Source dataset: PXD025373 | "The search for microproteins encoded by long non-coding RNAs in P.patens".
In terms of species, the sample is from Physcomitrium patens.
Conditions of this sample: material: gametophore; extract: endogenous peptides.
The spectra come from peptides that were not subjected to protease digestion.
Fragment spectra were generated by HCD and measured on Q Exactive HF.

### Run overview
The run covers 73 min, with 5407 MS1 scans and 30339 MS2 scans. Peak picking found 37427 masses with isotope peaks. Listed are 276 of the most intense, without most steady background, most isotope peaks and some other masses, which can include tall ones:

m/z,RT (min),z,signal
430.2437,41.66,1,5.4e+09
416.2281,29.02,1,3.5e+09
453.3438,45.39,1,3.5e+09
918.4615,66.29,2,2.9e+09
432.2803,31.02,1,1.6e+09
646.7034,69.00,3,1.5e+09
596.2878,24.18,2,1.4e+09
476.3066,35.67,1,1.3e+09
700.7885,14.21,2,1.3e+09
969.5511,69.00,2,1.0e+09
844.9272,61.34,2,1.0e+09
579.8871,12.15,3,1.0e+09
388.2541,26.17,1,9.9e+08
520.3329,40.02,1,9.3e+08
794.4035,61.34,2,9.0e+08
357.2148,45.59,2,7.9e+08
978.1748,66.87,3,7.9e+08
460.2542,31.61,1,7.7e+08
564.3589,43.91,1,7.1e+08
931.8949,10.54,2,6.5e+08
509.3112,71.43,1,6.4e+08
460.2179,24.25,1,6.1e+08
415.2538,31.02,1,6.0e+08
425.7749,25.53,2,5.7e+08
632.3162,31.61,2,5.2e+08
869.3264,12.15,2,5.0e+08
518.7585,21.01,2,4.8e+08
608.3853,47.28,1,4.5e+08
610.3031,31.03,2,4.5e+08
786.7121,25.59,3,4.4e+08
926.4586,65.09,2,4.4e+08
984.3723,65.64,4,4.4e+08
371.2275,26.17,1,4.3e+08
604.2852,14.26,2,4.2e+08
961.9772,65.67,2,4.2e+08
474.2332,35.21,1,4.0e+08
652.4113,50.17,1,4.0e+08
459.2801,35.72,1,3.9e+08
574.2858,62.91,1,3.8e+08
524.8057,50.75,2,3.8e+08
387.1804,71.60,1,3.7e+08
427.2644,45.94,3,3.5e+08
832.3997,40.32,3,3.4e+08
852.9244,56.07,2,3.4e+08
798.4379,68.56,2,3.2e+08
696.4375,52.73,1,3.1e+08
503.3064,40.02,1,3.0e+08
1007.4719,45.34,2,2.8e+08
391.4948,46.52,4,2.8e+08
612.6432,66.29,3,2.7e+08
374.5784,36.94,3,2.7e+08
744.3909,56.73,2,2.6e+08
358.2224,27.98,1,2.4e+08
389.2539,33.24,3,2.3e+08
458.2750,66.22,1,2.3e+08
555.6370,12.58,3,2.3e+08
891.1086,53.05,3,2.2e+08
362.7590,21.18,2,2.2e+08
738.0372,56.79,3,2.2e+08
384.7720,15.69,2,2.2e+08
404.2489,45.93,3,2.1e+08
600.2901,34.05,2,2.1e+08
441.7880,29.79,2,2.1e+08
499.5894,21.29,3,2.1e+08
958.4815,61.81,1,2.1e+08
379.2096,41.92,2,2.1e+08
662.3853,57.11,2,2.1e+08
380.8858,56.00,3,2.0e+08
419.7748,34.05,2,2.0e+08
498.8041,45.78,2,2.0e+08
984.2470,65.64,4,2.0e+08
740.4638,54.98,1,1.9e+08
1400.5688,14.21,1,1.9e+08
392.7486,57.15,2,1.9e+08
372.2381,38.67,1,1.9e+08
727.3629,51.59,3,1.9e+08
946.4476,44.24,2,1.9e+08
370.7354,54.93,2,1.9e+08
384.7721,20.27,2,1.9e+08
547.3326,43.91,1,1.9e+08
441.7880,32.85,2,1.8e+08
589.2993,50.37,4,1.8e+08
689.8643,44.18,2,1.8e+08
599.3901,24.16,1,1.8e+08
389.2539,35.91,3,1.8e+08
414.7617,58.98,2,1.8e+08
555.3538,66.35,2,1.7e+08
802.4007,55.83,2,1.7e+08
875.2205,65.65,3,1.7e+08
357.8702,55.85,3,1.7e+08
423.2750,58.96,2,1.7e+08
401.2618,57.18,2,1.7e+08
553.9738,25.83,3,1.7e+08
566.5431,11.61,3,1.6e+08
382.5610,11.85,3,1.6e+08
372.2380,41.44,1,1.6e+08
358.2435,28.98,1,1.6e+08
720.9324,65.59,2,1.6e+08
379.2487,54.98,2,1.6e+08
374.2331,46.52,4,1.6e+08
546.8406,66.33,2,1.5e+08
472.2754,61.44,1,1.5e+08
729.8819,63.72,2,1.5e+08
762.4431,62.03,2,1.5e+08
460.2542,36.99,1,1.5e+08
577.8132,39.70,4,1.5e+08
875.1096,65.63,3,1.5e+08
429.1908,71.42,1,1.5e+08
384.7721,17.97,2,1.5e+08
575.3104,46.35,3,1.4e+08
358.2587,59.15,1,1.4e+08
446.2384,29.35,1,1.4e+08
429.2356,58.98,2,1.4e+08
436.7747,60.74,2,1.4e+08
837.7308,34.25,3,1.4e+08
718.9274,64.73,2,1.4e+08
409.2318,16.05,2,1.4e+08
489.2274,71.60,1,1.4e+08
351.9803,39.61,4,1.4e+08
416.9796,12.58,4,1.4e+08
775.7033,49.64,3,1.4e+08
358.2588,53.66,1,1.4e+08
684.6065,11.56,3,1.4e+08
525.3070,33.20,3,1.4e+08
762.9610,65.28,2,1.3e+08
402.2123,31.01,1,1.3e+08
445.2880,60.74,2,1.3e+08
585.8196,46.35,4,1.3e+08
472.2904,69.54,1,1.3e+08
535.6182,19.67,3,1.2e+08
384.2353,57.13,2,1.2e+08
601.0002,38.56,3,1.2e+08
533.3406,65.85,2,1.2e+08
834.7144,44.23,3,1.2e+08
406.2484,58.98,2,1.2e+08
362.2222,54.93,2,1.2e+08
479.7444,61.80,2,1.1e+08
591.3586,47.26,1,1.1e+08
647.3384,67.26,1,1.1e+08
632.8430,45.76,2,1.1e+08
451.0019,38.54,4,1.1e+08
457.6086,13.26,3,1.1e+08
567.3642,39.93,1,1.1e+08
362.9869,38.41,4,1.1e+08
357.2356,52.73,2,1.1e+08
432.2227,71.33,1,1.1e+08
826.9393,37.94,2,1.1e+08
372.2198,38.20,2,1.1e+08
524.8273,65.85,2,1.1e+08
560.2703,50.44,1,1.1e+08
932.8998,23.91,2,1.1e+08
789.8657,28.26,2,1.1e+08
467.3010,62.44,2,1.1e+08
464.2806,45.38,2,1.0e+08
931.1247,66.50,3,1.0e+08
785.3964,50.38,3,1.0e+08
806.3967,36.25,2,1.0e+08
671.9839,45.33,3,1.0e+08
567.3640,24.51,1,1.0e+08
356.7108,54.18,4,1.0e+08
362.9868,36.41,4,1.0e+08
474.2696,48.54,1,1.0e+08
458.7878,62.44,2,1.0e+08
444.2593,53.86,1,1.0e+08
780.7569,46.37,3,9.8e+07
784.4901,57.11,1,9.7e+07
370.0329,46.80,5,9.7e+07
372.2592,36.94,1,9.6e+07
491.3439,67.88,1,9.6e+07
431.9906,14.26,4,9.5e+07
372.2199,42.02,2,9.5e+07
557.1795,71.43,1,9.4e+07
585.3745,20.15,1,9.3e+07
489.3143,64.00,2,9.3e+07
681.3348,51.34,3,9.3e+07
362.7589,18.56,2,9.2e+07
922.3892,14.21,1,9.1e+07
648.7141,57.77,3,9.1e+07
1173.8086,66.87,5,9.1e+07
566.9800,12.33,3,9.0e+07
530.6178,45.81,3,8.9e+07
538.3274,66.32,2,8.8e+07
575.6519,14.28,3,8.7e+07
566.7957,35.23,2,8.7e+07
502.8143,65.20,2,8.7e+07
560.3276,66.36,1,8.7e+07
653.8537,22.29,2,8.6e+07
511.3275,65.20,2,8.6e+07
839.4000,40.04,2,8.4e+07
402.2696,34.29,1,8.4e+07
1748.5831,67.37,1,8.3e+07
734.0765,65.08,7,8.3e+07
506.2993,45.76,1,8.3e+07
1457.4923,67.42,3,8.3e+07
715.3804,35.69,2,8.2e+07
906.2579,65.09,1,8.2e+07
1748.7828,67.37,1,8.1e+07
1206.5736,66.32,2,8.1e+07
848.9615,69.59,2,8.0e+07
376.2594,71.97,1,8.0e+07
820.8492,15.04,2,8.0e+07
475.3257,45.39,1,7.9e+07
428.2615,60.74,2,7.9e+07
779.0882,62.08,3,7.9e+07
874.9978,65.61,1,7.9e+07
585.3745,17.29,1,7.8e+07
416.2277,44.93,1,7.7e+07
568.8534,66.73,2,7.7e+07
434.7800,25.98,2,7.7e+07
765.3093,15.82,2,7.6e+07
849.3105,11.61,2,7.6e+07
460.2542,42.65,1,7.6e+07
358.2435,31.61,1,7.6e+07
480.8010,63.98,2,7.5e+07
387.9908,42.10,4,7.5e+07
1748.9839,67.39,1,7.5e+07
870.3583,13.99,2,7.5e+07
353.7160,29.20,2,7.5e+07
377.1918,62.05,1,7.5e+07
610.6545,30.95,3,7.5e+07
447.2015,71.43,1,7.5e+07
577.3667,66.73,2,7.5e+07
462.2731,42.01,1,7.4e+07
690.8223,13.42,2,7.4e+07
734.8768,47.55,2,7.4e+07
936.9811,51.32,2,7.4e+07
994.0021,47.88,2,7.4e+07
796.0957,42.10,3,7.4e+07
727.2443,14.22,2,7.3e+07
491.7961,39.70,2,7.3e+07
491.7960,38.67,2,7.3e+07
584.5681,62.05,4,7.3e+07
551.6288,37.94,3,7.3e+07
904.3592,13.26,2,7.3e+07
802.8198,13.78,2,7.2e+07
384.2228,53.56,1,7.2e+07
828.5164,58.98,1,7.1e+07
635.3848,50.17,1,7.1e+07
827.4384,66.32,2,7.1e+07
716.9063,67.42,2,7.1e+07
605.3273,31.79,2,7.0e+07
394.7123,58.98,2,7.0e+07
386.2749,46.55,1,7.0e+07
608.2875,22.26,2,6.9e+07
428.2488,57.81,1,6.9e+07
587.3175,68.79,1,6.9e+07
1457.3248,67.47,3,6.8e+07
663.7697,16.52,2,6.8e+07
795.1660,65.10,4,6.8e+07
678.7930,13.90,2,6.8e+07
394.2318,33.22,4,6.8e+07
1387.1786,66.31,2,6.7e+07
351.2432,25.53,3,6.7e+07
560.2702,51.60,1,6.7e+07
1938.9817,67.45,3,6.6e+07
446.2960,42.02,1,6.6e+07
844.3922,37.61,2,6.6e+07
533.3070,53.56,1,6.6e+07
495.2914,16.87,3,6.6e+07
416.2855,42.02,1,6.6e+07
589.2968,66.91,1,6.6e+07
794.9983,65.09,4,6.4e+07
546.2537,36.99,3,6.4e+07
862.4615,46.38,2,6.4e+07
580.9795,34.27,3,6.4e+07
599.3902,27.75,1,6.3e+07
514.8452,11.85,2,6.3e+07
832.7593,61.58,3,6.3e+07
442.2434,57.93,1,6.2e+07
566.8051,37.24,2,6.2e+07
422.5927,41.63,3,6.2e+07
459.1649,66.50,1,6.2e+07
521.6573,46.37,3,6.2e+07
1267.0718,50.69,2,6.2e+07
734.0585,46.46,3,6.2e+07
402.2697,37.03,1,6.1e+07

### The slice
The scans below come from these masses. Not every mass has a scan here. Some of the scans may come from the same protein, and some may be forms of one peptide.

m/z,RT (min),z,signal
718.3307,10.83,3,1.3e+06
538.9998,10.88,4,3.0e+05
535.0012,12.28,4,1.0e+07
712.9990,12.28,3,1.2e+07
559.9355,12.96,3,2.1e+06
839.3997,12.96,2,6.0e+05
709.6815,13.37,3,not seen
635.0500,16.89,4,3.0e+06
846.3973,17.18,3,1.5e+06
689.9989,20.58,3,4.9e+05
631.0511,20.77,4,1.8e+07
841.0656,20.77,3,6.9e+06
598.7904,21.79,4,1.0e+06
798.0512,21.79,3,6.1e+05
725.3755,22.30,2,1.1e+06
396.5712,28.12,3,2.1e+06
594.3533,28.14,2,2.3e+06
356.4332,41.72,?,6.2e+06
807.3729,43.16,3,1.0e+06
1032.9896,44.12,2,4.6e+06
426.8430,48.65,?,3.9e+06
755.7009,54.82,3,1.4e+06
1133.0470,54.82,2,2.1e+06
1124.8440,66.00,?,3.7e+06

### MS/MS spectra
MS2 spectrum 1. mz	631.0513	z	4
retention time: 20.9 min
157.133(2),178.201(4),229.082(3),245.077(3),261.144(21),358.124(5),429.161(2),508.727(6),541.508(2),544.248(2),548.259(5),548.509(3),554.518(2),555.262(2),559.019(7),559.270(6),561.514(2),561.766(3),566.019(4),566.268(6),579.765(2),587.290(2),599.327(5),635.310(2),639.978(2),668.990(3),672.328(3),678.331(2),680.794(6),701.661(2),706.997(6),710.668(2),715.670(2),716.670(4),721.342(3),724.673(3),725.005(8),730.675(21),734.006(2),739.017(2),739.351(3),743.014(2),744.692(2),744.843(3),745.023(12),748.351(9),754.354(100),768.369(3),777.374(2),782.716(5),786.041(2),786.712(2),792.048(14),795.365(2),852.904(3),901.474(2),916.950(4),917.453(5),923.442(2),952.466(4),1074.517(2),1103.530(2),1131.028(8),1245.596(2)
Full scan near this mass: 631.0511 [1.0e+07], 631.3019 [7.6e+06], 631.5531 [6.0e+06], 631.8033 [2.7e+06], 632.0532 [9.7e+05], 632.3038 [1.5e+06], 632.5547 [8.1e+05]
Fragment ions:
b2: 229.082
internal DE: 245.077
y2: 261.144
b3: 358.124
b4: 429.161
b9++: 508.727
b10++: 544.248
b11++: 579.765
b13++: 680.794
b20+++: 706.997
b21+++: 730.675
b14++: 744.843
b22+++: 754.354
b23+++: 792.048
b15++: 795.365
y18++: 917.453
b17++: 923.442
b22++: 1131.028
Putative peptide: [+42.0106]-ADEAKMRGDAASDKTKQGTDAALE
Posterior probability: 99%
Close rivals: -
Source protein: Uncharacterized protein (LOC112284879, A9SG80)

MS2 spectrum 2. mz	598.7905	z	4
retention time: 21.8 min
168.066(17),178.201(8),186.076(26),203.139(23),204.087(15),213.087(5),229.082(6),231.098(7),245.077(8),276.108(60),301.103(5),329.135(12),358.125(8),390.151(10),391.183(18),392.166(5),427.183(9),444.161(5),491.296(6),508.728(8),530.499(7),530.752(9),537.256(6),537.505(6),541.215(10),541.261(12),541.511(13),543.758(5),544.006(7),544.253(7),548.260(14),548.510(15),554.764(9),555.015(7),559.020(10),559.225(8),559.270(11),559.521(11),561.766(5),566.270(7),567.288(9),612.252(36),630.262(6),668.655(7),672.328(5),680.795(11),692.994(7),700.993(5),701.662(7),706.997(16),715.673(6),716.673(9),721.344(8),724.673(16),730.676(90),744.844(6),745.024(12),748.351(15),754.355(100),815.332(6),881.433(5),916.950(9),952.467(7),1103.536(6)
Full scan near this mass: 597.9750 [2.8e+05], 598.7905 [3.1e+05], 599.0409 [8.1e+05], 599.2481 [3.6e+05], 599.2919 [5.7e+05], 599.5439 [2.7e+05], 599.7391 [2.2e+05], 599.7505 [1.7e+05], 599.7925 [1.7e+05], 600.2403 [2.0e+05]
Against scan 1, the neutral mass is about 129.04 Da lighter. Recurring here: scan 1's b2, b3, b9++, b13++, b14++, b20+++, b21+++ and b22+++.
Fragment ions:
y2: 203.139
b2: 229.082
b3: 358.125
b9++: 508.728
b19+++: 668.655
b13++: 680.795
b20+++: 706.997
b21+++: 730.676
b14++: 744.844
b22+++: 754.355
Putative peptide: [+42.0106]-ADEAKMRGDAASDKTKQGTDAAL
Posterior probability: 90%
Close rivals: -
Source protein: Uncharacterized protein (LOC112284879, A9SG80)

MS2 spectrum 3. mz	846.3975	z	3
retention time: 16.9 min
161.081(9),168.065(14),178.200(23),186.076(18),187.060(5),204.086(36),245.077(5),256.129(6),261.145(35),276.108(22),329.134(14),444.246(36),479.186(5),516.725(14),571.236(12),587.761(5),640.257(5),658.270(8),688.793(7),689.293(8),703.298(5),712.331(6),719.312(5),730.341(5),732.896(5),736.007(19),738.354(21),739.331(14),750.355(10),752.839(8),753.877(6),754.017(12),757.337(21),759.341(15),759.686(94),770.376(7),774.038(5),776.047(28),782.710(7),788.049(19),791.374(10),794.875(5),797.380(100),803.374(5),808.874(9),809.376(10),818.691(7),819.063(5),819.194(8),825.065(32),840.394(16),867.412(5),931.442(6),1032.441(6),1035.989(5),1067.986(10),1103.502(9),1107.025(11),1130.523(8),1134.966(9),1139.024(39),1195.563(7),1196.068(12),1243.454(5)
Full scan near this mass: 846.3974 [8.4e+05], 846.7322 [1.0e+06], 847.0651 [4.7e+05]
Against scan 1, this peptide measures about 15.99 Da heavier. Recurring here: scan 1's y2. Shifted by that mass, divided by the ion's charge: scan 1's b9++ to 516.725, b11++ to 587.761, b13++ to 688.793, b14++ to 752.839, b17++ to 931.442.
Fragment ions:
y2: 261.145
b9++: 516.725
b11++: 587.761
b13++: 688.793
b13++ 13C: 689.293
b14++: 752.839
y22+++: 770.376
prec-CH4SO+++: 825.065
prec-H2O+++: 840.394
b16++: 867.412
b17++: 931.442
b9: 1032.441
b20++: 1067.986
b21++: 1103.502
b22++: 1139.024
b23++: 1195.563
b23++ 13C: 1196.068
Putative peptide: [+42.0106]-ADEAKM[+15.9949]RGDAASDKTKQGTDAALE
Posterior probability: 90%
Close rivals: -
Source protein: Uncharacterized protein (LOC112284879, A9SG80)

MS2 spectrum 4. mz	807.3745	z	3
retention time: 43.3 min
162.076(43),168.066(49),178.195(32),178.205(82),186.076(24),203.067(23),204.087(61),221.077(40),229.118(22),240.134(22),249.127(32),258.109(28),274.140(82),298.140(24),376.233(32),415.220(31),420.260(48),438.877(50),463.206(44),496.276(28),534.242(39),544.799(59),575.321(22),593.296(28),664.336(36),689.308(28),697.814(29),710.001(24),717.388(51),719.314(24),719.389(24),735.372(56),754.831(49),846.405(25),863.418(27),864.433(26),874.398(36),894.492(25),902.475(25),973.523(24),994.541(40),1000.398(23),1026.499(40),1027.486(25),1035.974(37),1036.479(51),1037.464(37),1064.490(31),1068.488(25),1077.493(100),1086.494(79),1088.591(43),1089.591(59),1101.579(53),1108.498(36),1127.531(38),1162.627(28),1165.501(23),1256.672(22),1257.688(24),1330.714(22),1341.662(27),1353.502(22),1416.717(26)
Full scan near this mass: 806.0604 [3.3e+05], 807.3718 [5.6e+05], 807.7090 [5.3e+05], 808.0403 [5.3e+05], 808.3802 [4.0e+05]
Fragment ions:
b2-H2O: 240.134
y2: 249.127
y5: 593.296
y6: 664.336
b13-NH3++: 689.308
b13++: 697.814
y7: 735.372
y8-NH3: 846.405
y8: 863.418
b8: 874.398
y9: 1026.499
b19++: 1035.974
b19++ 13C: 1036.479
b9: 1037.464
b20-H2O++: 1077.493
b20++: 1086.494
b10: 1108.498
y10: 1127.531
b11: 1165.501
Putative peptide: EKTNQASDYAGQTYQAAKDTVM
Posterior probability: 99%
Close rivals: -
Source protein: Uncharacterized protein (LOC112284879, A9SG80)

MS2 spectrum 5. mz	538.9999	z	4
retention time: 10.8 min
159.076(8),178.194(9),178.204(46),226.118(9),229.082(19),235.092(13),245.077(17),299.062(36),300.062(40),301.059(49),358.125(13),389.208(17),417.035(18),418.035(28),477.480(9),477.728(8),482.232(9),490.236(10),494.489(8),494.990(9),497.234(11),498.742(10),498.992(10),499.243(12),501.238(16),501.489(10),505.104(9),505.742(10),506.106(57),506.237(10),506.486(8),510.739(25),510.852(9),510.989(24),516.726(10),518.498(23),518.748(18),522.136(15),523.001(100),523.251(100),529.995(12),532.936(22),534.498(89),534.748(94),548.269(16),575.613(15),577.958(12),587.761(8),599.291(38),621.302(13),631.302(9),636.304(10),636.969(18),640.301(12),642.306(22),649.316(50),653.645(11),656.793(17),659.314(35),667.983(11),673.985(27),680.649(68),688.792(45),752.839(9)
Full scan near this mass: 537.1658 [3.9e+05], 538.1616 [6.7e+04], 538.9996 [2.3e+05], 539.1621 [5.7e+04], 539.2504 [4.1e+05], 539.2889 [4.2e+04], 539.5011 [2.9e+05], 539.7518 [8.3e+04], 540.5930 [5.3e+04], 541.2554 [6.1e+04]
Against scan 3, the neutral mass is about 384.20 Da lighter. Recurring here: that scan's b9++, b11++, b13++ and b14++. Shifted by that mass, divided by the ion's charge: scan 3's y22+++ to 642.306 (y18+++ here).
Fragment ions:
b2: 229.082
y2: 235.092
b3: 358.125
y7++: 389.208
y9++: 490.236
y19++++: 510.739
y19++++ 13C: 510.989
b9++: 516.726
prec-CH4SO++++: 523.001
prec-CH4SO++++ 13C: 523.251
prec-H2O++++: 534.498
prec-NH3++++: 534.748
y5: 548.269
y16+++: 575.613
b11++: 587.761
y17+++: 599.291
y6-H2O: 631.302
b18+++: 640.301
y18+++: 642.306
y6: 649.316
b19+++: 673.985
y19+++: 680.649
b13++: 688.792
b14++: 752.839
Putative peptide: [+42.0106]-ADEAKM[+15.9949]RGDAASDKTKQGTD
Posterior probability: 99%
Close rivals: -
Source protein: Uncharacterized protein (LOC112284879, A9SG80)

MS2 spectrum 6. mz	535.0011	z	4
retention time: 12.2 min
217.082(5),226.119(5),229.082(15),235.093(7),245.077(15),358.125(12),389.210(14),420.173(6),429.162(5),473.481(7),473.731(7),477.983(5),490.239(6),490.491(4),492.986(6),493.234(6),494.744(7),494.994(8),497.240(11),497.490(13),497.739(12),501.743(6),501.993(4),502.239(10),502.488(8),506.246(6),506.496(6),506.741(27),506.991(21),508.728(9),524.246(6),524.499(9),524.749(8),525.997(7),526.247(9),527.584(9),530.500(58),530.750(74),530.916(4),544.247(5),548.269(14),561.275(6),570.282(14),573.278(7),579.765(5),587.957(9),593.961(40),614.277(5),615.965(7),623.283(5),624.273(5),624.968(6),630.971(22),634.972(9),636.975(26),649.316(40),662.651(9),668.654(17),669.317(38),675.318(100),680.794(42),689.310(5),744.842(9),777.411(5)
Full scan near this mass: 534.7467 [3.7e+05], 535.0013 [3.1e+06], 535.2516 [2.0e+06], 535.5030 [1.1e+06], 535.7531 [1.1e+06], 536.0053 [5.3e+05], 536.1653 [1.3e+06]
Compared with scan 5, this peptide measures about 16.00 Da lighter. Recurring here: that scan's b2, b3, y2, y5, y6, y7++ and y9++. Moved by the same mass, divided by the ion's charge: that scan's b9++ to 508.728, b11++ to 579.765, b13++ to 680.794, b14++ to 744.842, b18+++ to 634.972.
Fragment ions:
y2-H2O: 217.082
b2: 229.082
y2: 235.093
internal DE: 245.077
b3: 358.125
y7++: 389.210
y4: 420.173
b4: 429.162
y18++++: 477.983
y9++: 490.239
y19++++: 506.741
y19++++ 13C: 506.991
b9++: 508.728
y15+++: 527.584
prec-H2O++++: 530.500
prec-NH3++++: 530.750
b10++: 544.247
y5: 548.269
y11++: 561.275
y16+++: 570.282
b16+++: 573.278
b11++: 579.765
y17+++: 593.961
b12-H2O++: 614.277
b17+++: 615.965
b12++: 623.283
b18+++: 634.972
y18+++: 636.975
y6: 649.316
b19+++: 668.654
y19+++: 675.318
b13++: 680.794
b14++: 744.842
y7: 777.411
Putative peptide: [+42.0106]-ADEAKMRGDAASDKTKQGTD
Posterior probability: 99%
Close rivals: -
Source protein: Uncharacterized protein (LOC112284879, A9SG80)

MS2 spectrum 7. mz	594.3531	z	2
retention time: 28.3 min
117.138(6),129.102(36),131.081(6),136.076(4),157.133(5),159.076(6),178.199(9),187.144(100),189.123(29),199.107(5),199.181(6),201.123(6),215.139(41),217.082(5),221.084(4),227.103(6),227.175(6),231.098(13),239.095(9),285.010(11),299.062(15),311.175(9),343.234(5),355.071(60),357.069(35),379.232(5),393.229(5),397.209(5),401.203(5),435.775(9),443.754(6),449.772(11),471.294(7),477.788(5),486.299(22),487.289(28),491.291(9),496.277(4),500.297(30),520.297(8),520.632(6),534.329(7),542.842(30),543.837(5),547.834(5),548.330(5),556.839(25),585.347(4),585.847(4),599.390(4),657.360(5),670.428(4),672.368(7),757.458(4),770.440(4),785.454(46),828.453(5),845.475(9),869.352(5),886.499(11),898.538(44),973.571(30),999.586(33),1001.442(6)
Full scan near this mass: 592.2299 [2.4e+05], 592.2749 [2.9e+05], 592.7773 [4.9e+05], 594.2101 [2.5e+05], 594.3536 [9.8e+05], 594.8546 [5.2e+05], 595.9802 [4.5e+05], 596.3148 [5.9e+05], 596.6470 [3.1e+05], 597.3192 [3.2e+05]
Fragment ions:
internal AS-CO: 131.081
internal AS: 159.076
a2: 187.144
y2: 189.123
internal LL-CO: 199.181
b2: 215.139
internal SE: 217.082
internal LL: 227.175
b3: 343.234
b7++: 379.232
internal ASEL: 401.203
b8++: 443.754
b4: 471.294
y9++: 487.289
b9-H2O++: 491.291
b9++: 500.297
b10-H2O++: 547.834
b10-NH3++: 548.330
b10++: 556.839
prec-H2O++: 585.347
prec-NH3++: 585.847
b5: 599.390
b6: 670.428
b7: 757.458
y8-NH3: 828.453
y8: 845.475
b8: 886.499
y9: 973.571
b9: 999.586
Putative peptide: TIKQKASELLG
Posterior probability: 99%
Close rivals: -
Source protein: Uncharacterized protein (LOC112284879, A9SG80)

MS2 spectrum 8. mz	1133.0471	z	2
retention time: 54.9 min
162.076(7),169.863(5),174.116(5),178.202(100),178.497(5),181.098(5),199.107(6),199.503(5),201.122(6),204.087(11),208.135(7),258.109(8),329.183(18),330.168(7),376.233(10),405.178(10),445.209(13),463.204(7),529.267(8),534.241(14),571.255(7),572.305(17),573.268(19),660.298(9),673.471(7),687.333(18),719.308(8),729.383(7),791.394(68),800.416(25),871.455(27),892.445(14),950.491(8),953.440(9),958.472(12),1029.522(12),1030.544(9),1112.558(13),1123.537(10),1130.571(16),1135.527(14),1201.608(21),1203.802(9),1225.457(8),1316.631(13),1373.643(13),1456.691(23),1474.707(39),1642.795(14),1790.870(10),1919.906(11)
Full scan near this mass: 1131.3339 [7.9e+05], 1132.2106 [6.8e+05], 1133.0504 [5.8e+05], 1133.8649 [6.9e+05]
Fragment ions:
internal TP-H2O: 181.098
internal TP: 199.107
y2-H2O: 201.122
internal EQ: 258.109
y3-H2O: 329.183
y3-NH3: 330.168
internal FEQ: 405.178
internal PAFE: 445.209
b6: 572.305
internal PAFEQ: 573.268
internal PAFEQS: 660.298
b7: 687.333
y7: 791.394
b8: 800.416
b9: 871.455
y8: 892.445
b11: 1029.522
b12-H2O: 1112.558
b12: 1130.571
y11: 1135.527
b13: 1201.608
b16-H2O: 1456.691
b16: 1474.707
b18: 1642.795
Putative peptide: ASGKEVDIASATAGDTPAFEQSL
Posterior probability: 99%
Close rivals: -
Source protein: Uncharacterized protein (LOC112284879, A9SG80)

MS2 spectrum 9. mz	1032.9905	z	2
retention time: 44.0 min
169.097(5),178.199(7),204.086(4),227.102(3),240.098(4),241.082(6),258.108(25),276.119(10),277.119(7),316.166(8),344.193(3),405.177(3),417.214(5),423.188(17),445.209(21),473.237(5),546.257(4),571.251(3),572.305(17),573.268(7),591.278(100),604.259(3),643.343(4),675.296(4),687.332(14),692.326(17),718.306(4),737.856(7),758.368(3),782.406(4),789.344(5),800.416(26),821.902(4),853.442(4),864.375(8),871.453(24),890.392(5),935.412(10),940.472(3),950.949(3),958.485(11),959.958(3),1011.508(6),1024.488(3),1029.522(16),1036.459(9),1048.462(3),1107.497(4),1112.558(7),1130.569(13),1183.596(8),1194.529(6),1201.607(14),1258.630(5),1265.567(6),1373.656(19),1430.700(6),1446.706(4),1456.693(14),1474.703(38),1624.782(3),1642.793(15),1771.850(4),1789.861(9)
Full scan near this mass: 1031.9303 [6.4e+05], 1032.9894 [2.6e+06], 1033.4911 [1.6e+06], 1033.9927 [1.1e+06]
Compared with scan 8, the neutral mass is about 200.11 Da lighter. The peaks in common include scan 8's b7, b8, b9, b11, b12, b13, b16 and b18. Moved by the same mass: scan 8's y7 to 591.278 (y5 here), y8 to 692.326 (y6 here), y11 to 935.412 (y9 here).
Fragment ions:
internal PA: 169.097
y2-H2O: 258.108
y2: 276.119
internal FE: 277.119
internal PAF: 316.166
b4: 344.193
y3-H2O: 405.177
internal TPAF: 417.214
y3: 423.188
internal PAFE: 445.209
b5: 473.237
b6: 572.305
y5-H2O: 573.268
y5: 591.278
y6-NH3: 675.296
b7: 687.332
y6: 692.326
b16++: 737.856
b8-H2O: 782.406
y7-H2O: 789.344
b8: 800.416
b18++: 821.902
b9-H2O: 853.442
y8: 864.375
b9: 871.453
y9: 935.412
b10-H2O: 940.472
b20-H2O++: 950.949
b10: 958.485
b20++: 959.958
b11-H2O: 1011.508
b11: 1029.522
y10: 1036.459
y11: 1107.497
b12-H2O: 1112.558
b12: 1130.569
b13-H2O: 1183.596
y12: 1194.529
b13: 1201.607
b14: 1258.630
y13: 1265.567
b15: 1373.656
a16: 1446.706
b16-H2O: 1456.693
b16: 1474.703
b18-H2O: 1624.782
b18: 1642.793
b19-H2O: 1771.850
b19: 1789.861
Putative peptide: ASGKEVDIASATAGDTPAFEQ
Posterior probability: 99%
Close rivals: -
Source protein: Uncharacterized protein (LOC112284879, A9SG80)

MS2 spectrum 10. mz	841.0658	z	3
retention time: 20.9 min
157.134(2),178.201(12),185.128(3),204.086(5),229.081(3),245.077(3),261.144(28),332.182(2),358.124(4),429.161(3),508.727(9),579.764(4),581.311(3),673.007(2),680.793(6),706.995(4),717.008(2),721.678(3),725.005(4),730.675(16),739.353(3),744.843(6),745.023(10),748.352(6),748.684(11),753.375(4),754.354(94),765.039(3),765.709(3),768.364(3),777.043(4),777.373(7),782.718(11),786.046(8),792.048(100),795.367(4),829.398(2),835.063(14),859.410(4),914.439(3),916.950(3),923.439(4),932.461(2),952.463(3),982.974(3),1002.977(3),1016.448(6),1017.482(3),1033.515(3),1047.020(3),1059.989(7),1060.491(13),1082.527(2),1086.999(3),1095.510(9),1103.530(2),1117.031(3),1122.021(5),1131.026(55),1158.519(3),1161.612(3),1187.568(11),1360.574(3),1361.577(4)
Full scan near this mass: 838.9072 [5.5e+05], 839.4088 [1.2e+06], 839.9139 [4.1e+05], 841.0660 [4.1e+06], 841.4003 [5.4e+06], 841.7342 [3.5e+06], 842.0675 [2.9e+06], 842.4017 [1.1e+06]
Same neutral mass as scan 1, in a different charge state and at about the same time. Recurring here: scan 1's b9++, b11++, b13++, b14++, b15++, b17++, b22++ and y2.
Fragment ions:
b2: 229.081
y2: 261.144
y3: 332.182
b3: 358.124
b4: 429.161
b9++: 508.727
b11++: 579.764
y11++: 581.311
b13++: 680.793
b14++: 744.843
y15++: 753.375
y22+++: 765.039
b15++: 795.367
prec-H2O+++: 835.063
b16++: 859.410
b17-H2O++: 914.439
b17++: 923.439
y9: 932.461
y19++: 982.974
b9: 1016.448
y10: 1033.515
y20++: 1047.020
b20++: 1059.989
b20++ 13C: 1060.491
y21++: 1082.527
b21-NH3++: 1086.999
b21++: 1095.510
b22-H2O++: 1122.021
b22++: 1131.026
b11: 1158.519
y11: 1161.612
b23++: 1187.568
b13: 1360.574
b13 13C: 1361.577
Putative peptide: [+42.0106]-ADEAKMRGDAASDKTKQGTDAALE
Posterior probability: 99%
Close rivals: -
Source protein: Uncharacterized protein (LOC112284879, A9SG80)

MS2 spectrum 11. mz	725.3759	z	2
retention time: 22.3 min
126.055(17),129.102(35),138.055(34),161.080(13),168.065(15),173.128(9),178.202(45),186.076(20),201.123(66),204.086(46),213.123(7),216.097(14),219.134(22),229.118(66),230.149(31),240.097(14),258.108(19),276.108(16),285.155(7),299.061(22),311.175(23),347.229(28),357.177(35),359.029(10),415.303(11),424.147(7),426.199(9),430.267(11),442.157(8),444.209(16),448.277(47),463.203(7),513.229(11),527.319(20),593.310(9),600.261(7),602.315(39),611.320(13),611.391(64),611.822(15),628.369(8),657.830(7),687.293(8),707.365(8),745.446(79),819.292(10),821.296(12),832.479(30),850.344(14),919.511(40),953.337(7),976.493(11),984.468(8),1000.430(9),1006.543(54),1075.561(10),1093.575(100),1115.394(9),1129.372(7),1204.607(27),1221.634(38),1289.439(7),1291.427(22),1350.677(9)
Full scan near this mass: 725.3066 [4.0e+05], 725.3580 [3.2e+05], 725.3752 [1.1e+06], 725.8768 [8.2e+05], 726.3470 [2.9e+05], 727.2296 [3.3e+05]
Fragment ions:
a2: 201.123
internal QS: 216.097
y2: 219.134
b2: 229.118
internal TK: 230.149
internal EQ-H2O: 240.097
internal EQ: 258.108
y3: 347.229
b3: 357.177
b4-H2O: 426.199
y4-H2O: 430.267
b4: 444.209
y4: 448.277
b5-H2O: 513.229
internal PSITK: 527.319
b6-H2O: 600.261
y12-H2O++: 602.315
y12++: 611.320
y12++ 13C: 611.822
internal PSITKT: 628.369
b13-H2O++: 657.830
b7-H2O: 687.293
y7: 745.446
y8: 832.479
y9: 919.511
b10-H2O: 984.468
y10: 1006.543
y11-H2O: 1075.561
y11: 1093.575
y12-NH3: 1204.607
y12: 1221.634
y13: 1350.677
Putative peptide: VEQSSSSPSITKTV
Posterior probability: 99%
Close rivals: -
Source protein: PPIase cyclophilin-type domain-containing protein (LOC112293731, A0A2K1J9Z3)

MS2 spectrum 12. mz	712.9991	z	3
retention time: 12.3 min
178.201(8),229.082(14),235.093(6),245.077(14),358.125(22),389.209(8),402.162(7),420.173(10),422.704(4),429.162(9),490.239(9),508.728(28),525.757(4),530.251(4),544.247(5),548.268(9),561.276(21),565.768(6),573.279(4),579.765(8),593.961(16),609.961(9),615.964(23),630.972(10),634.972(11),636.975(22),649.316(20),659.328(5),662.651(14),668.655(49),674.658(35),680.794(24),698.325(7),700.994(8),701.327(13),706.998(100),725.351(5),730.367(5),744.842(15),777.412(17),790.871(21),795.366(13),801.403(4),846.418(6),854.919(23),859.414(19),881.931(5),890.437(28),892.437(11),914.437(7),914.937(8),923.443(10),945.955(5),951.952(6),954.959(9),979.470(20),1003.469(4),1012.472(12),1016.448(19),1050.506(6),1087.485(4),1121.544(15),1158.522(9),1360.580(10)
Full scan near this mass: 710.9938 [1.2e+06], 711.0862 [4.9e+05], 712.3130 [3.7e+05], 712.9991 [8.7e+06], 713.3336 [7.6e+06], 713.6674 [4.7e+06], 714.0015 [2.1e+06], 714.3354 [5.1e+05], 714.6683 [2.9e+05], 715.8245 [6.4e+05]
The same neutral mass as scan 6, in a different charge state and at about the same time. Recurring here: scan 6's y5, y6, y7, y7++, y9++, y11++, y17+++ and y18+++.
Fragment ions:
b2: 229.082
y2: 235.093
internal DE: 245.077
b3: 358.125
y7++: 389.209
y4-H2O: 402.162
y4: 420.173
b7++: 422.704
b4: 429.162
y9++: 490.239
b9++: 508.728
y10++: 525.757
b10++: 544.247
y5: 548.268
y11++: 561.276
b11++: 579.765
y17+++: 593.961
y18+++: 636.975
y6: 649.316
b13++: 680.794
prec-H2O+++: 706.998
y14++: 725.351
b14++: 744.842
y7: 777.412
y15++: 790.871
b15++: 795.366
y16++: 854.919
b16++: 859.414
y17-NH3++: 881.931
y17++: 890.437
y8: 892.437
b17-H2O++: 914.437
b17-NH3++: 914.937
b17++: 923.443
y18-H2O++: 945.955
b18++: 951.952
y18++: 954.959
y9: 979.470
y19-H2O++: 1003.469
y19++: 1012.472
b9: 1016.448
y10: 1050.506
b10: 1087.485
y11: 1121.544
b11: 1158.522
b13: 1360.580
Putative peptide: [+42.0106]-ADEAKMRGDAASDKTKQGTD
Posterior probability: 99%
Close rivals: -
Source protein: Uncharacterized protein (LOC112284879, A9SG80)

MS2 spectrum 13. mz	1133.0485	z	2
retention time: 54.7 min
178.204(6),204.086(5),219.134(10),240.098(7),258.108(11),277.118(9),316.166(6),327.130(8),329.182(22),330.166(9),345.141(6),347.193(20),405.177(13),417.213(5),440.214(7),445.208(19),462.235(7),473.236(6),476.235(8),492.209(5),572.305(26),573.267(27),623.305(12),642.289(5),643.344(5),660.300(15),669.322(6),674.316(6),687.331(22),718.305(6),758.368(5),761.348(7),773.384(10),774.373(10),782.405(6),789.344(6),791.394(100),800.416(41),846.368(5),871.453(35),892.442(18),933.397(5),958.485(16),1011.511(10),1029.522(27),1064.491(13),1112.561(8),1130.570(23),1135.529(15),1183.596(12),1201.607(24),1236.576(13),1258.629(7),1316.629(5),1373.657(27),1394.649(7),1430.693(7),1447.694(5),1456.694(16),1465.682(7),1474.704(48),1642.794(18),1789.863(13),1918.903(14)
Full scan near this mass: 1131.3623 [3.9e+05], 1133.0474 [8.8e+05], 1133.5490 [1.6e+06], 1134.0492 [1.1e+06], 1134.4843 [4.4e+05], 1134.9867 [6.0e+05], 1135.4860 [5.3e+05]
The same precursor as scan 8 and at about the same time. The peaks in common include that scan's b11, b12, b13, b16, b18, y7, y8 and y11.
Fragment ions:
y2: 219.134
internal EQ-H2O: 240.098
internal EQ: 258.108
internal FE: 277.118
internal PAF: 316.166
internal EQS-H2O: 327.130
y3-H2O: 329.182
y3-NH3: 330.166
internal EQS: 345.141
y3: 347.193
internal FEQ: 405.177
internal TPAF: 417.213
internal PAFE: 445.208
b5: 473.236
y4: 476.235
internal FEQS: 492.209
b6: 572.305
internal PAFEQ: 573.267
y5: 623.305
internal PAFEQS: 660.300
b7-H2O: 669.322
b7: 687.331
y7-H2O: 773.384
y7-NH3: 774.373
b8-H2O: 782.405
y7: 791.394
b8: 800.416
b9: 871.453
y8: 892.442
b10: 958.485
b11-H2O: 1011.511
b11: 1029.522
y10: 1064.491
b12-H2O: 1112.561
b12: 1130.570
y11: 1135.529
b13-H2O: 1183.596
b13: 1201.607
y12: 1236.576
b14: 1258.629
b15: 1373.657
y14: 1394.649
b16-H2O: 1456.694
y15: 1465.682
b16: 1474.704
b18: 1642.794
b19: 1789.863
b20: 1918.903
Putative peptide: ASGKEVDIASATAGDTPAFEQSL
Posterior probability: 98%
Close rivals: -
Source protein: Uncharacterized protein (LOC112284879, A9SG80)

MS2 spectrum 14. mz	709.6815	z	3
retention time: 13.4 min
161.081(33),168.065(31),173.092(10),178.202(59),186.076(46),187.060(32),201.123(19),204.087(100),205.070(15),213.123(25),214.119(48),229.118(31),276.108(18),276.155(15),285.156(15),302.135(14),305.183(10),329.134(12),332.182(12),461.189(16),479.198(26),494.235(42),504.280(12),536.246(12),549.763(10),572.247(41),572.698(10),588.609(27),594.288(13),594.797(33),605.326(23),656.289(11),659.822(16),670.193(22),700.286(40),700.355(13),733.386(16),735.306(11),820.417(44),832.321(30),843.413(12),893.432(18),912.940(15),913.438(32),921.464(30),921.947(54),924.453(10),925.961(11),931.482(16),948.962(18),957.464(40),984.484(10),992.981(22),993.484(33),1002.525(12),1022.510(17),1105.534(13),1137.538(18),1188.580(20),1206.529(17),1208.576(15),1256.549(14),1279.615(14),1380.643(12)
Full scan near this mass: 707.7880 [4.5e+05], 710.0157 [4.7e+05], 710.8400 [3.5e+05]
Fragment ions:
y2-NH3: 201.123
b3: 214.119
b4: 285.156
y3: 305.183
y5: 504.280
y6: 605.326
y7: 733.386
y8: 820.417
y17++: 893.432
y18-H2O++: 912.940
y18-NH3++: 913.438
y9: 921.464
y18++: 921.947
y19++: 957.464
y20++: 992.981
y20++ 13C: 993.484
y10: 1022.510
b12: 1105.534
y11: 1137.538
y12: 1208.576
y13: 1279.615
Putative peptide: AAAAGTYNKAADTTSQTAQSAK
Posterior probability: 99%
Close rivals: -
Source protein: Uncharacterized protein (LOC112284879, A9SG80)

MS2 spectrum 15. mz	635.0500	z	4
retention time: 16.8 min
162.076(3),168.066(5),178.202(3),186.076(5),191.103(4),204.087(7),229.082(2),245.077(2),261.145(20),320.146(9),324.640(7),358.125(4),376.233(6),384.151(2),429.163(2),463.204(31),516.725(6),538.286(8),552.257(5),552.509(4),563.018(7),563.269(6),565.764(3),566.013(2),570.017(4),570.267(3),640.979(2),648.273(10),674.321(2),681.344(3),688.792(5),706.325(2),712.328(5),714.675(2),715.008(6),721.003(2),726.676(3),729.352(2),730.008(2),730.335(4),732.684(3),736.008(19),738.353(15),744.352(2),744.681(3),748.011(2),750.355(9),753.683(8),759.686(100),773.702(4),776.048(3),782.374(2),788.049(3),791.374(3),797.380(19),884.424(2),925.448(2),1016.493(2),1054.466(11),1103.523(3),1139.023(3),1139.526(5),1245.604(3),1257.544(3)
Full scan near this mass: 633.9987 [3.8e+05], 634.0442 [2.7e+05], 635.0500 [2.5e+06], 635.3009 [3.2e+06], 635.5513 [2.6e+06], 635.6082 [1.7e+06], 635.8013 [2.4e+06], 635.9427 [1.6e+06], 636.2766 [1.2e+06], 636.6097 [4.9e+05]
Same neutral mass as scan 3, at another charge and at about the same time. Recurring here: that scan's b9++, b13++, b22++ and y2.
Fragment ions:
b2: 229.082
internal DE: 245.077
y2: 261.145
b3: 358.125
b4: 429.163
b9++: 516.725
b13++: 688.792
b20+++: 712.328
b21+++: 736.008
b22+++: 759.686
b23+++: 797.380
y10-NH3: 1016.493
b22++: 1139.023
b22++ 13C: 1139.526
Putative peptide: [+42.0106]-ADEAKM[+15.9949]RGDAASDKTKQGTDAALE
Posterior probability: 90%
Close rivals: -
Source protein: Uncharacterized protein (LOC112284879, A9SG80)

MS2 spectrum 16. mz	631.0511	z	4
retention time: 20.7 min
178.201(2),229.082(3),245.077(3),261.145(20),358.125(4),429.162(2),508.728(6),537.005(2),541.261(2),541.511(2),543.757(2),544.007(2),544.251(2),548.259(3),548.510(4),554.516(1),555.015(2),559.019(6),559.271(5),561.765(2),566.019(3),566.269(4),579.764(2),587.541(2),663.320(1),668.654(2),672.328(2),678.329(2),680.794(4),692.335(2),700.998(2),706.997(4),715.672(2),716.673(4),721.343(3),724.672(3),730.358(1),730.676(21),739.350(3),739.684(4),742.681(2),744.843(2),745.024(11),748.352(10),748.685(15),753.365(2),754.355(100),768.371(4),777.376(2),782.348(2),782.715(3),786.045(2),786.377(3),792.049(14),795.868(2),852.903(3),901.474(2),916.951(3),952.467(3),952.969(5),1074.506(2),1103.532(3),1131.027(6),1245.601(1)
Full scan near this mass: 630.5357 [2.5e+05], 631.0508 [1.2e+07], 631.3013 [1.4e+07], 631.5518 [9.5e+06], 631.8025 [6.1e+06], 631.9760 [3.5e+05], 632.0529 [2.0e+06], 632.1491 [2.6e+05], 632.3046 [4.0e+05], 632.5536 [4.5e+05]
Same neutral mass as scan 10, in a different charge state and at about the same time. The peaks in common include scan 10's b3, b4, b9++, b11++, b13++, b14++, b22++ and y2.
Fragment ions:
b2: 229.082
internal DE: 245.077
y2: 261.145
b3: 358.125
b4: 429.162
b9++: 508.728
b10++: 544.251
b11++: 579.764
b19+++: 668.654
b13++: 680.794
b20+++: 706.997
b21+++: 730.676
b14++: 744.843
b22+++: 754.355
b23+++: 792.049
b22++: 1131.027
Putative peptide: [+42.0106]-ADEAKMRGDAASDKTKQGTDAALE
Posterior probability: 99%
Close rivals: -
Source protein: Uncharacterized protein (LOC112284879, A9SG80)

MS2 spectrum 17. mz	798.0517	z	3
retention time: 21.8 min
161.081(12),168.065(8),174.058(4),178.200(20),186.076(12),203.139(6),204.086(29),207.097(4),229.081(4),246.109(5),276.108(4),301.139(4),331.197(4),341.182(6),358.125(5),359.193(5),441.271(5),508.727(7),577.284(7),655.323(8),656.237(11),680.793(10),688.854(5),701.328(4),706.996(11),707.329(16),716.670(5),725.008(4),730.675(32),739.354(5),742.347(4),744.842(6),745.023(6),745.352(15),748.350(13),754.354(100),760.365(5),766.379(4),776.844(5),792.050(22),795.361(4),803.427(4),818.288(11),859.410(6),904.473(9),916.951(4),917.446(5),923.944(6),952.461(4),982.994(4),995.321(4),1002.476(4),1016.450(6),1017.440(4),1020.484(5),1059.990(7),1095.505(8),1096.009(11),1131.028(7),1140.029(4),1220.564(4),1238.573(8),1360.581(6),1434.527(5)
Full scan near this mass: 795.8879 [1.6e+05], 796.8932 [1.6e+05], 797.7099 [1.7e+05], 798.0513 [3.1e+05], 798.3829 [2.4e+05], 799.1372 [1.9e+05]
Same neutral mass as scan 2, at another charge and at about the same time. The peaks in common include that scan's b2, b3, b9++, b13++, b14++ and y2.
Fragment ions:
y2: 203.139
b2: 229.081
b3: 358.125
b9++: 508.727
b13++: 680.793
y14++: 688.854
b14++: 744.842
y22+++: 760.365
prec-H2O+++: 792.050
b15++: 795.361
y8: 803.427
b16++: 859.410
y9: 904.473
b19++: 1002.476
b9: 1016.450
b20++: 1059.990
b21++: 1095.505
b21++ 13C: 1096.009
b22++: 1131.028
b13: 1360.581
Putative peptide: [+42.0106]-ADEAKMRGDAASDKTKQGTDAAL
Posterior probability: 99%
Close rivals: -
Source protein: Uncharacterized protein (LOC112284879, A9SG80)

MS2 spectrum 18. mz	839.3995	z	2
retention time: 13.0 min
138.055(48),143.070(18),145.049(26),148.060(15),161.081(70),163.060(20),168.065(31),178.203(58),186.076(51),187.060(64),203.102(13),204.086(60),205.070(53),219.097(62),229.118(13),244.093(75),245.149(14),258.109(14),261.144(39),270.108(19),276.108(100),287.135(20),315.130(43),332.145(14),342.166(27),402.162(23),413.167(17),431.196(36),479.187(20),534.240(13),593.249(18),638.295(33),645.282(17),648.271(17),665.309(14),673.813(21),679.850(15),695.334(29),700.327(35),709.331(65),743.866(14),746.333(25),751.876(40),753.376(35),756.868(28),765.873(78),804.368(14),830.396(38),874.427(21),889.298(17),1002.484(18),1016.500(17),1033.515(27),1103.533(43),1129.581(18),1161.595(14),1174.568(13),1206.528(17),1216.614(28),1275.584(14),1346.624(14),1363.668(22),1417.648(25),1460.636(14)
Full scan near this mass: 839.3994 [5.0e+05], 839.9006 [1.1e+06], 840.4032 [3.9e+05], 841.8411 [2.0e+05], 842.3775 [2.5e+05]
Compared with scan 10, this peptide measures about 843.39 Da lighter. Shared peaks include scan 10's y2, y10 and y15++. Shifted by that mass, divided by the ion's charge: scan 10's b11 to 315.130 (b4 here), b20++ to 638.295 (b13++ here), b21++ to 673.813 (b14++ here), b22++ to 709.331 (b15++ here), b23++ to 765.873 (b16++ here).
Fragment ions:
y1: 148.060
b3: 244.093
internal DAA: 258.109
y2: 261.144
a4: 287.135
b4: 315.130
b5: 402.162
b13++: 638.295
b7: 645.282
b14++: 673.813
b15-H2O++: 700.327
b15++: 709.331
b8: 746.333
y15++: 753.376
b16-H2O++: 756.868
b16++: 765.873
y8: 804.368
prec-H2O++: 830.396
b9: 874.427
b10: 1002.484
y10: 1033.515
b13: 1275.584
b14: 1346.624
y13: 1363.668
b15: 1417.648
Putative peptide: GDAASDKTKQGTDAALE
Posterior probability: 99%
Close rivals: -
Source protein: Uncharacterized protein (LOC112284879, A9SG80)

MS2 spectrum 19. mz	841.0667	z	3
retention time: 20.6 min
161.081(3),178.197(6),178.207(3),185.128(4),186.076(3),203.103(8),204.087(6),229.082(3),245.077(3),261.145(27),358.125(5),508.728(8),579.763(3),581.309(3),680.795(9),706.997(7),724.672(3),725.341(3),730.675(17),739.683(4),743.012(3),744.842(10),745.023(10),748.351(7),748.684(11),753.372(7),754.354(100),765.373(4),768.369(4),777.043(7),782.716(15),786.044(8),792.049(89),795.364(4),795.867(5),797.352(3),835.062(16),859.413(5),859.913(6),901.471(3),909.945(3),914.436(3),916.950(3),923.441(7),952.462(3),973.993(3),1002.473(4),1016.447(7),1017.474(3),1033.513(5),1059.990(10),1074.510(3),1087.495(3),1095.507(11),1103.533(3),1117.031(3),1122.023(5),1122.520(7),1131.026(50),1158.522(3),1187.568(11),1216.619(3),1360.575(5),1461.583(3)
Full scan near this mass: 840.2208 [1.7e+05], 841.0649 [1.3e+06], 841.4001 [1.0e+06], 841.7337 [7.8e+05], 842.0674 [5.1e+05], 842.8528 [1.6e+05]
The same neutral mass as scan 1, at another charge and at about the same time. Recurring here: scan 1's b9++, b11++, b13++, b14++, b15++, b17++, b22++ and y2.
Fragment ions:
b2: 229.082
y2: 261.145
b3: 358.125
b9++: 508.728
b11++: 579.763
y11++: 581.309
b13++: 680.795
b14++: 744.842
y15++: 753.372
b15++: 795.364
b15++ 13C: 795.867
prec-H2O+++: 835.062
b16++: 859.413
b16++ 13C: 859.913
b17-H2O++: 914.436
b17++: 923.441
b19++: 1002.473
b9: 1016.447
y10: 1033.513
b20++: 1059.990
b21++: 1095.507
b22-H2O++: 1122.023
b22-NH3++: 1122.520
b22++: 1131.026
b11: 1158.522
b23++: 1187.568
b13: 1360.575
Putative peptide: [+42.0106]-ADEAKMRGDAASDKTKQGTDAALE
Posterior probability: 99%
Close rivals: -
Source protein: Uncharacterized protein (LOC112284879, A9SG80)

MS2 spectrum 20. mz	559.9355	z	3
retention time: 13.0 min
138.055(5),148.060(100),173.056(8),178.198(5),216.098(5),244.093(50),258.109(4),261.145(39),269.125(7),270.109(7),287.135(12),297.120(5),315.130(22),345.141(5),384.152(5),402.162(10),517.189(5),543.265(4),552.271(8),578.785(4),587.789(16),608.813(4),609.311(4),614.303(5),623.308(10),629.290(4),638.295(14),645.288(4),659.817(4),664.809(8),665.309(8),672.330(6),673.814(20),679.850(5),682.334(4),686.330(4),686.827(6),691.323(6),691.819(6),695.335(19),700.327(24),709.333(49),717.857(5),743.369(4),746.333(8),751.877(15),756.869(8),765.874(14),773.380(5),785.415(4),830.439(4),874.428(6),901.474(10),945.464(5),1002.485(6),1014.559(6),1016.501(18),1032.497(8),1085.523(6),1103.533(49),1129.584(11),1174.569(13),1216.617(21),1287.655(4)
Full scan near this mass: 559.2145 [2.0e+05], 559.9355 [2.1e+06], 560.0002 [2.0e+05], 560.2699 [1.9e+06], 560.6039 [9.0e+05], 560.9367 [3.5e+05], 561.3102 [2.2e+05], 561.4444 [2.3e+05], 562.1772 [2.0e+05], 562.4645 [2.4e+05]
The same neutral mass as scan 18, in a different charge state and at about the same time. Shared peaks include scan 18's b9, b10, b13++, b14++, b15++, b16++, y1 and y2.
Fragment ions:
y1: 148.060
b2: 173.056
a3: 216.098
b3: 244.093
internal DAA: 258.109
y2: 261.145
a4: 287.135
b4-H2O: 297.120
b4: 315.130
internal DAAS: 345.141
b5-H2O: 384.152
b5: 402.162
b6: 517.189
b13-H2O++: 629.290
b13++: 638.295
b7: 645.288
b14-H2O++: 664.809
b14-H2O++ 13C: 665.309
b14++: 673.814
y13++: 682.334
b15-H2O++: 700.327
b15++: 709.333
y14++: 717.857
b8: 746.333
b16-H2O++: 756.869
b16++: 765.874
b9: 874.428
b10: 1002.485
Putative peptide: GDAASDKTKQGTDAALE
Posterior probability: 95%
Close rivals: -
Source protein: Uncharacterized protein (LOC112284879, A9SG80)

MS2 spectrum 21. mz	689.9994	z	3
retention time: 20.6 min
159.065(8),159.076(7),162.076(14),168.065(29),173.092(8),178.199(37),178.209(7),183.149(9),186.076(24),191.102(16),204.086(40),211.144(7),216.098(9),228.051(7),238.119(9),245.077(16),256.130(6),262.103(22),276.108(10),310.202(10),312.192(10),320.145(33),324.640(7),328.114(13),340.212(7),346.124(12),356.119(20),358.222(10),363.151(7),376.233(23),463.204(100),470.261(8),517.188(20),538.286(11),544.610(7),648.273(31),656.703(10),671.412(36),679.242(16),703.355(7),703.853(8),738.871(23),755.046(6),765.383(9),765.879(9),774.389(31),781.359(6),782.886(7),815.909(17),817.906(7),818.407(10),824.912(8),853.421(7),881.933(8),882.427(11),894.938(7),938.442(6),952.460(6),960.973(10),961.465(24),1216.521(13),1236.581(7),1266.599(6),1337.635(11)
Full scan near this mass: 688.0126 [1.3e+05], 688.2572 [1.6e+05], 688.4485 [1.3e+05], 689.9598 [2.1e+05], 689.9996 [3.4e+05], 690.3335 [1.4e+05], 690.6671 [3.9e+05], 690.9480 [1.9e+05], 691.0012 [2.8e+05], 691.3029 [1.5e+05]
Fragment ions:
b2: 159.076
b3-H2O: 238.119
y2-NH3: 245.077
b3: 256.130
y2: 262.103
y3-NH3: 346.124
y3: 363.151
b5: 470.261
y12-NH3++: 648.273
b16++: 817.906
b16++ 13C: 818.407
b17++: 853.421
b18-H2O++: 894.938
b19-NH3++: 952.460
b19++: 960.973
Putative peptide: ASPLTSAKDKSYDQAAATNE
Posterior probability: 90%
Close rivals: -
Source protein: Uncharacterized protein (LOC112284879, A9SG80)

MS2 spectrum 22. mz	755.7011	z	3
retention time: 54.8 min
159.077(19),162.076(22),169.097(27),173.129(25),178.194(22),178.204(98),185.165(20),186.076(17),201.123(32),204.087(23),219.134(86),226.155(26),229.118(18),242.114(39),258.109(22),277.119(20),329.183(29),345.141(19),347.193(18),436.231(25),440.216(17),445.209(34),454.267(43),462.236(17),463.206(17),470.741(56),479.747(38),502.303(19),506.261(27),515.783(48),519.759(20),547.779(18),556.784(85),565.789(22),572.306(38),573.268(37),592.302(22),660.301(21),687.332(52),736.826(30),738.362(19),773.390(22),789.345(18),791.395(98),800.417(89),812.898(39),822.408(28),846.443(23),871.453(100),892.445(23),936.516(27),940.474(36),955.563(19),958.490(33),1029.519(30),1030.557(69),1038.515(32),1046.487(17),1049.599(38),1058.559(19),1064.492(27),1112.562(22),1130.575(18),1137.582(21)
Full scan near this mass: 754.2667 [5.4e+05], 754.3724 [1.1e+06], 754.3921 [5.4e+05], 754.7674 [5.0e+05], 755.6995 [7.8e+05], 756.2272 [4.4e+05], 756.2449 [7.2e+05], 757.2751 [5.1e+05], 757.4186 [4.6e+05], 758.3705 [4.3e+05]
The same neutral mass as scan 13, in a different charge state and at about the same time. Shared peaks include that scan's b10, b11, b12, y2, y3, y7, y8 and y10.
Fragment ions:
b2: 159.077
internal PA: 169.097
y2-H2O: 201.123
y2: 219.134
internal EV: 229.118
internal EQ: 258.109
internal FE: 277.119
y3-H2O: 329.183
internal EQS: 345.141
y3: 347.193
b9++: 436.231
internal PAFE: 445.209
b10-H2O++: 470.741
b10++: 479.747
b11-H2O++: 506.261
b12-H2O++: 556.784
b12++: 565.789
b6: 572.306
internal PAFEQ: 573.268
b13-H2O++: 592.302
internal PAFEQS: 660.301
b7: 687.332
y7-H2O: 773.390
y7: 791.395
b8: 800.417
b18-H2O++: 812.898
b9: 871.453
y8: 892.445
b10-H2O: 940.474
b10: 958.490
b11: 1029.519
y10-H2O: 1046.487
y10: 1064.492
b12-H2O: 1112.562
b12: 1130.575
Putative peptide: ASGKEVDIASATAGDTPAFEQSL
Posterior probability: 99%
Close rivals: -
Source protein: Uncharacterized protein (LOC112284879, A9SG80)

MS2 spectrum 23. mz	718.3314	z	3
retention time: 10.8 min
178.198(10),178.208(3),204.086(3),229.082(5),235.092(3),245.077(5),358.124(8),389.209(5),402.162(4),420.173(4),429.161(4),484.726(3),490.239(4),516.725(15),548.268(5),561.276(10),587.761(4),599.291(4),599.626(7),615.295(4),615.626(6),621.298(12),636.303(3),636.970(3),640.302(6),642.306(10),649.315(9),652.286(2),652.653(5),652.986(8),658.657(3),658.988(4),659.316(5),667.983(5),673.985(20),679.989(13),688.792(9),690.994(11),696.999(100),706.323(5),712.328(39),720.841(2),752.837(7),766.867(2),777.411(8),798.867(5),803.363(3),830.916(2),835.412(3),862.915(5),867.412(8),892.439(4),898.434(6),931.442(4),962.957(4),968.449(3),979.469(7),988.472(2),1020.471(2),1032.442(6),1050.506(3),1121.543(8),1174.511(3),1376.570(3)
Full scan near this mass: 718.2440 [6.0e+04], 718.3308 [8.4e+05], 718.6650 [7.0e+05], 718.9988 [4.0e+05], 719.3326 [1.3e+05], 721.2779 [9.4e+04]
Same neutral mass as scan 5, in a different charge state and at about the same time. The peaks in common include scan 5's b14++, y2, y5, y6, y7++, y9++, y17+++ and y18+++.
Fragment ions:
b2: 229.082
y2: 235.092
internal DE: 245.077
b3: 358.124
y7++: 389.209
y4-H2O: 402.162
y4: 420.173
b4: 429.161
y9++: 490.239
b9++: 516.725
y5: 548.268
y11++: 561.276
b11++: 587.761
y17+++: 599.291
y17+++ 13C: 599.626
y18+++: 642.306
y6: 649.315
b13++: 688.792
prec-CH4SO+++: 696.999
prec-H2O+++: 712.328
b14++: 752.837
y15-CH4SO++: 766.867
y7: 777.411
y15++: 798.867
b15++: 803.363
y16-CH4SO++: 830.916
y16++: 862.915
b16++: 867.412
y8: 892.439
y17++: 898.434
b17++: 931.442
y18++: 962.957
b9-CH4SO: 968.449
y9: 979.469
y19-CH4SO++: 988.472
y19++: 1020.471
b9: 1032.442
y10: 1050.506
y11: 1121.543
b11: 1174.511
b13: 1376.570
Putative peptide: [+42.0106]-ADEAKM[+15.9949]RGDAASDKTKQGTD
Posterior probability: 99%
Close rivals: -
Source protein: Uncharacterized protein (LOC112284879, A9SG80)

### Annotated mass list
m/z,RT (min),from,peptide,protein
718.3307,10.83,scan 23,[+42.0106]-ADEAKM[+15.9949]RGDAASDKTKQGTD,Uncharacterized protein (A9SG80)
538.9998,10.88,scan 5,[+42.0106]-ADEAKM[+15.9949]RGDAASDKTKQGTD,Uncharacterized protein (A9SG80)
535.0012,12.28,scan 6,[+42.0106]-ADEAKMRGDAASDKTKQGTD,Uncharacterized protein (A9SG80)
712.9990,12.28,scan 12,[+42.0106]-ADEAKMRGDAASDKTKQGTD,Uncharacterized protein (A9SG80)
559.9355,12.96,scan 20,GDAASDKTKQGTDAALE,Uncharacterized protein (A9SG80)
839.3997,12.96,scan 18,GDAASDKTKQGTDAALE,Uncharacterized protein (A9SG80)
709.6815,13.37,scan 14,AAAAGTYNKAADTTSQTAQSAK,Uncharacterized protein (A9SG80)
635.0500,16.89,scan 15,[+42.0106]-ADEAKM[+15.9949]RGDAASDKTKQGTDAALE,Uncharacterized protein (A9SG80)
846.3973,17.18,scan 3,[+42.0106]-ADEAKM[+15.9949]RGDAASDKTKQGTDAALE,Uncharacterized protein (A9SG80)
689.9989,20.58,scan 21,ASPLTSAKDKSYDQAAATNE,Uncharacterized protein (A9SG80)
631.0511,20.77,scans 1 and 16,[+42.0106]-ADEAKMRGDAASDKTKQGTDAALE,Uncharacterized protein (A9SG80)
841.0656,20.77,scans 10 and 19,[+42.0106]-ADEAKMRGDAASDKTKQGTDAALE,Uncharacterized protein (A9SG80)
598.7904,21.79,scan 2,[+42.0106]-ADEAKMRGDAASDKTKQGTDAAL,Uncharacterized protein (A9SG80)
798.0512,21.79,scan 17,[+42.0106]-ADEAKMRGDAASDKTKQGTDAAL,Uncharacterized protein (A9SG80)
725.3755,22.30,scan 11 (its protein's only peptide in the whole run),VEQSSSSPSITKTV,PPIase cyclophilin-type domain-containing protein (A0A2K1J9Z3) (rests on one peptide)
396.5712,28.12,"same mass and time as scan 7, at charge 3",TIKQKASELLG,Uncharacterized protein (A9SG80)
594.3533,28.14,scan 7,TIKQKASELLG,Uncharacterized protein (A9SG80)
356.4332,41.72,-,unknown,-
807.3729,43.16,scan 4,EKTNQASDYAGQTYQAAKDTVM,Uncharacterized protein (A9SG80)
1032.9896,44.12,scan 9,ASGKEVDIASATAGDTPAFEQ,Uncharacterized protein (A9SG80)
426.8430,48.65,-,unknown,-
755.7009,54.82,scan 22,ASGKEVDIASATAGDTPAFEQSL,Uncharacterized protein (A9SG80)
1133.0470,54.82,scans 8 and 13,ASGKEVDIASATAGDTPAFEQSL,Uncharacterized protein (A9SG80)
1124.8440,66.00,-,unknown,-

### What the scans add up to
- Scans 1, 2, 3, 4, 5, 6, 7, 8, 9, 10, 12, 13, 14, 15, 16, 17, 18, 19, 20, 21, 22 and 23: 10 peptides of Uncharacterized protein (LOC112284879, A9SG80). These scans cover residues 2-25, 116-137, 197-218, 309-328, 347-357 and 536-558 of its 558 residues.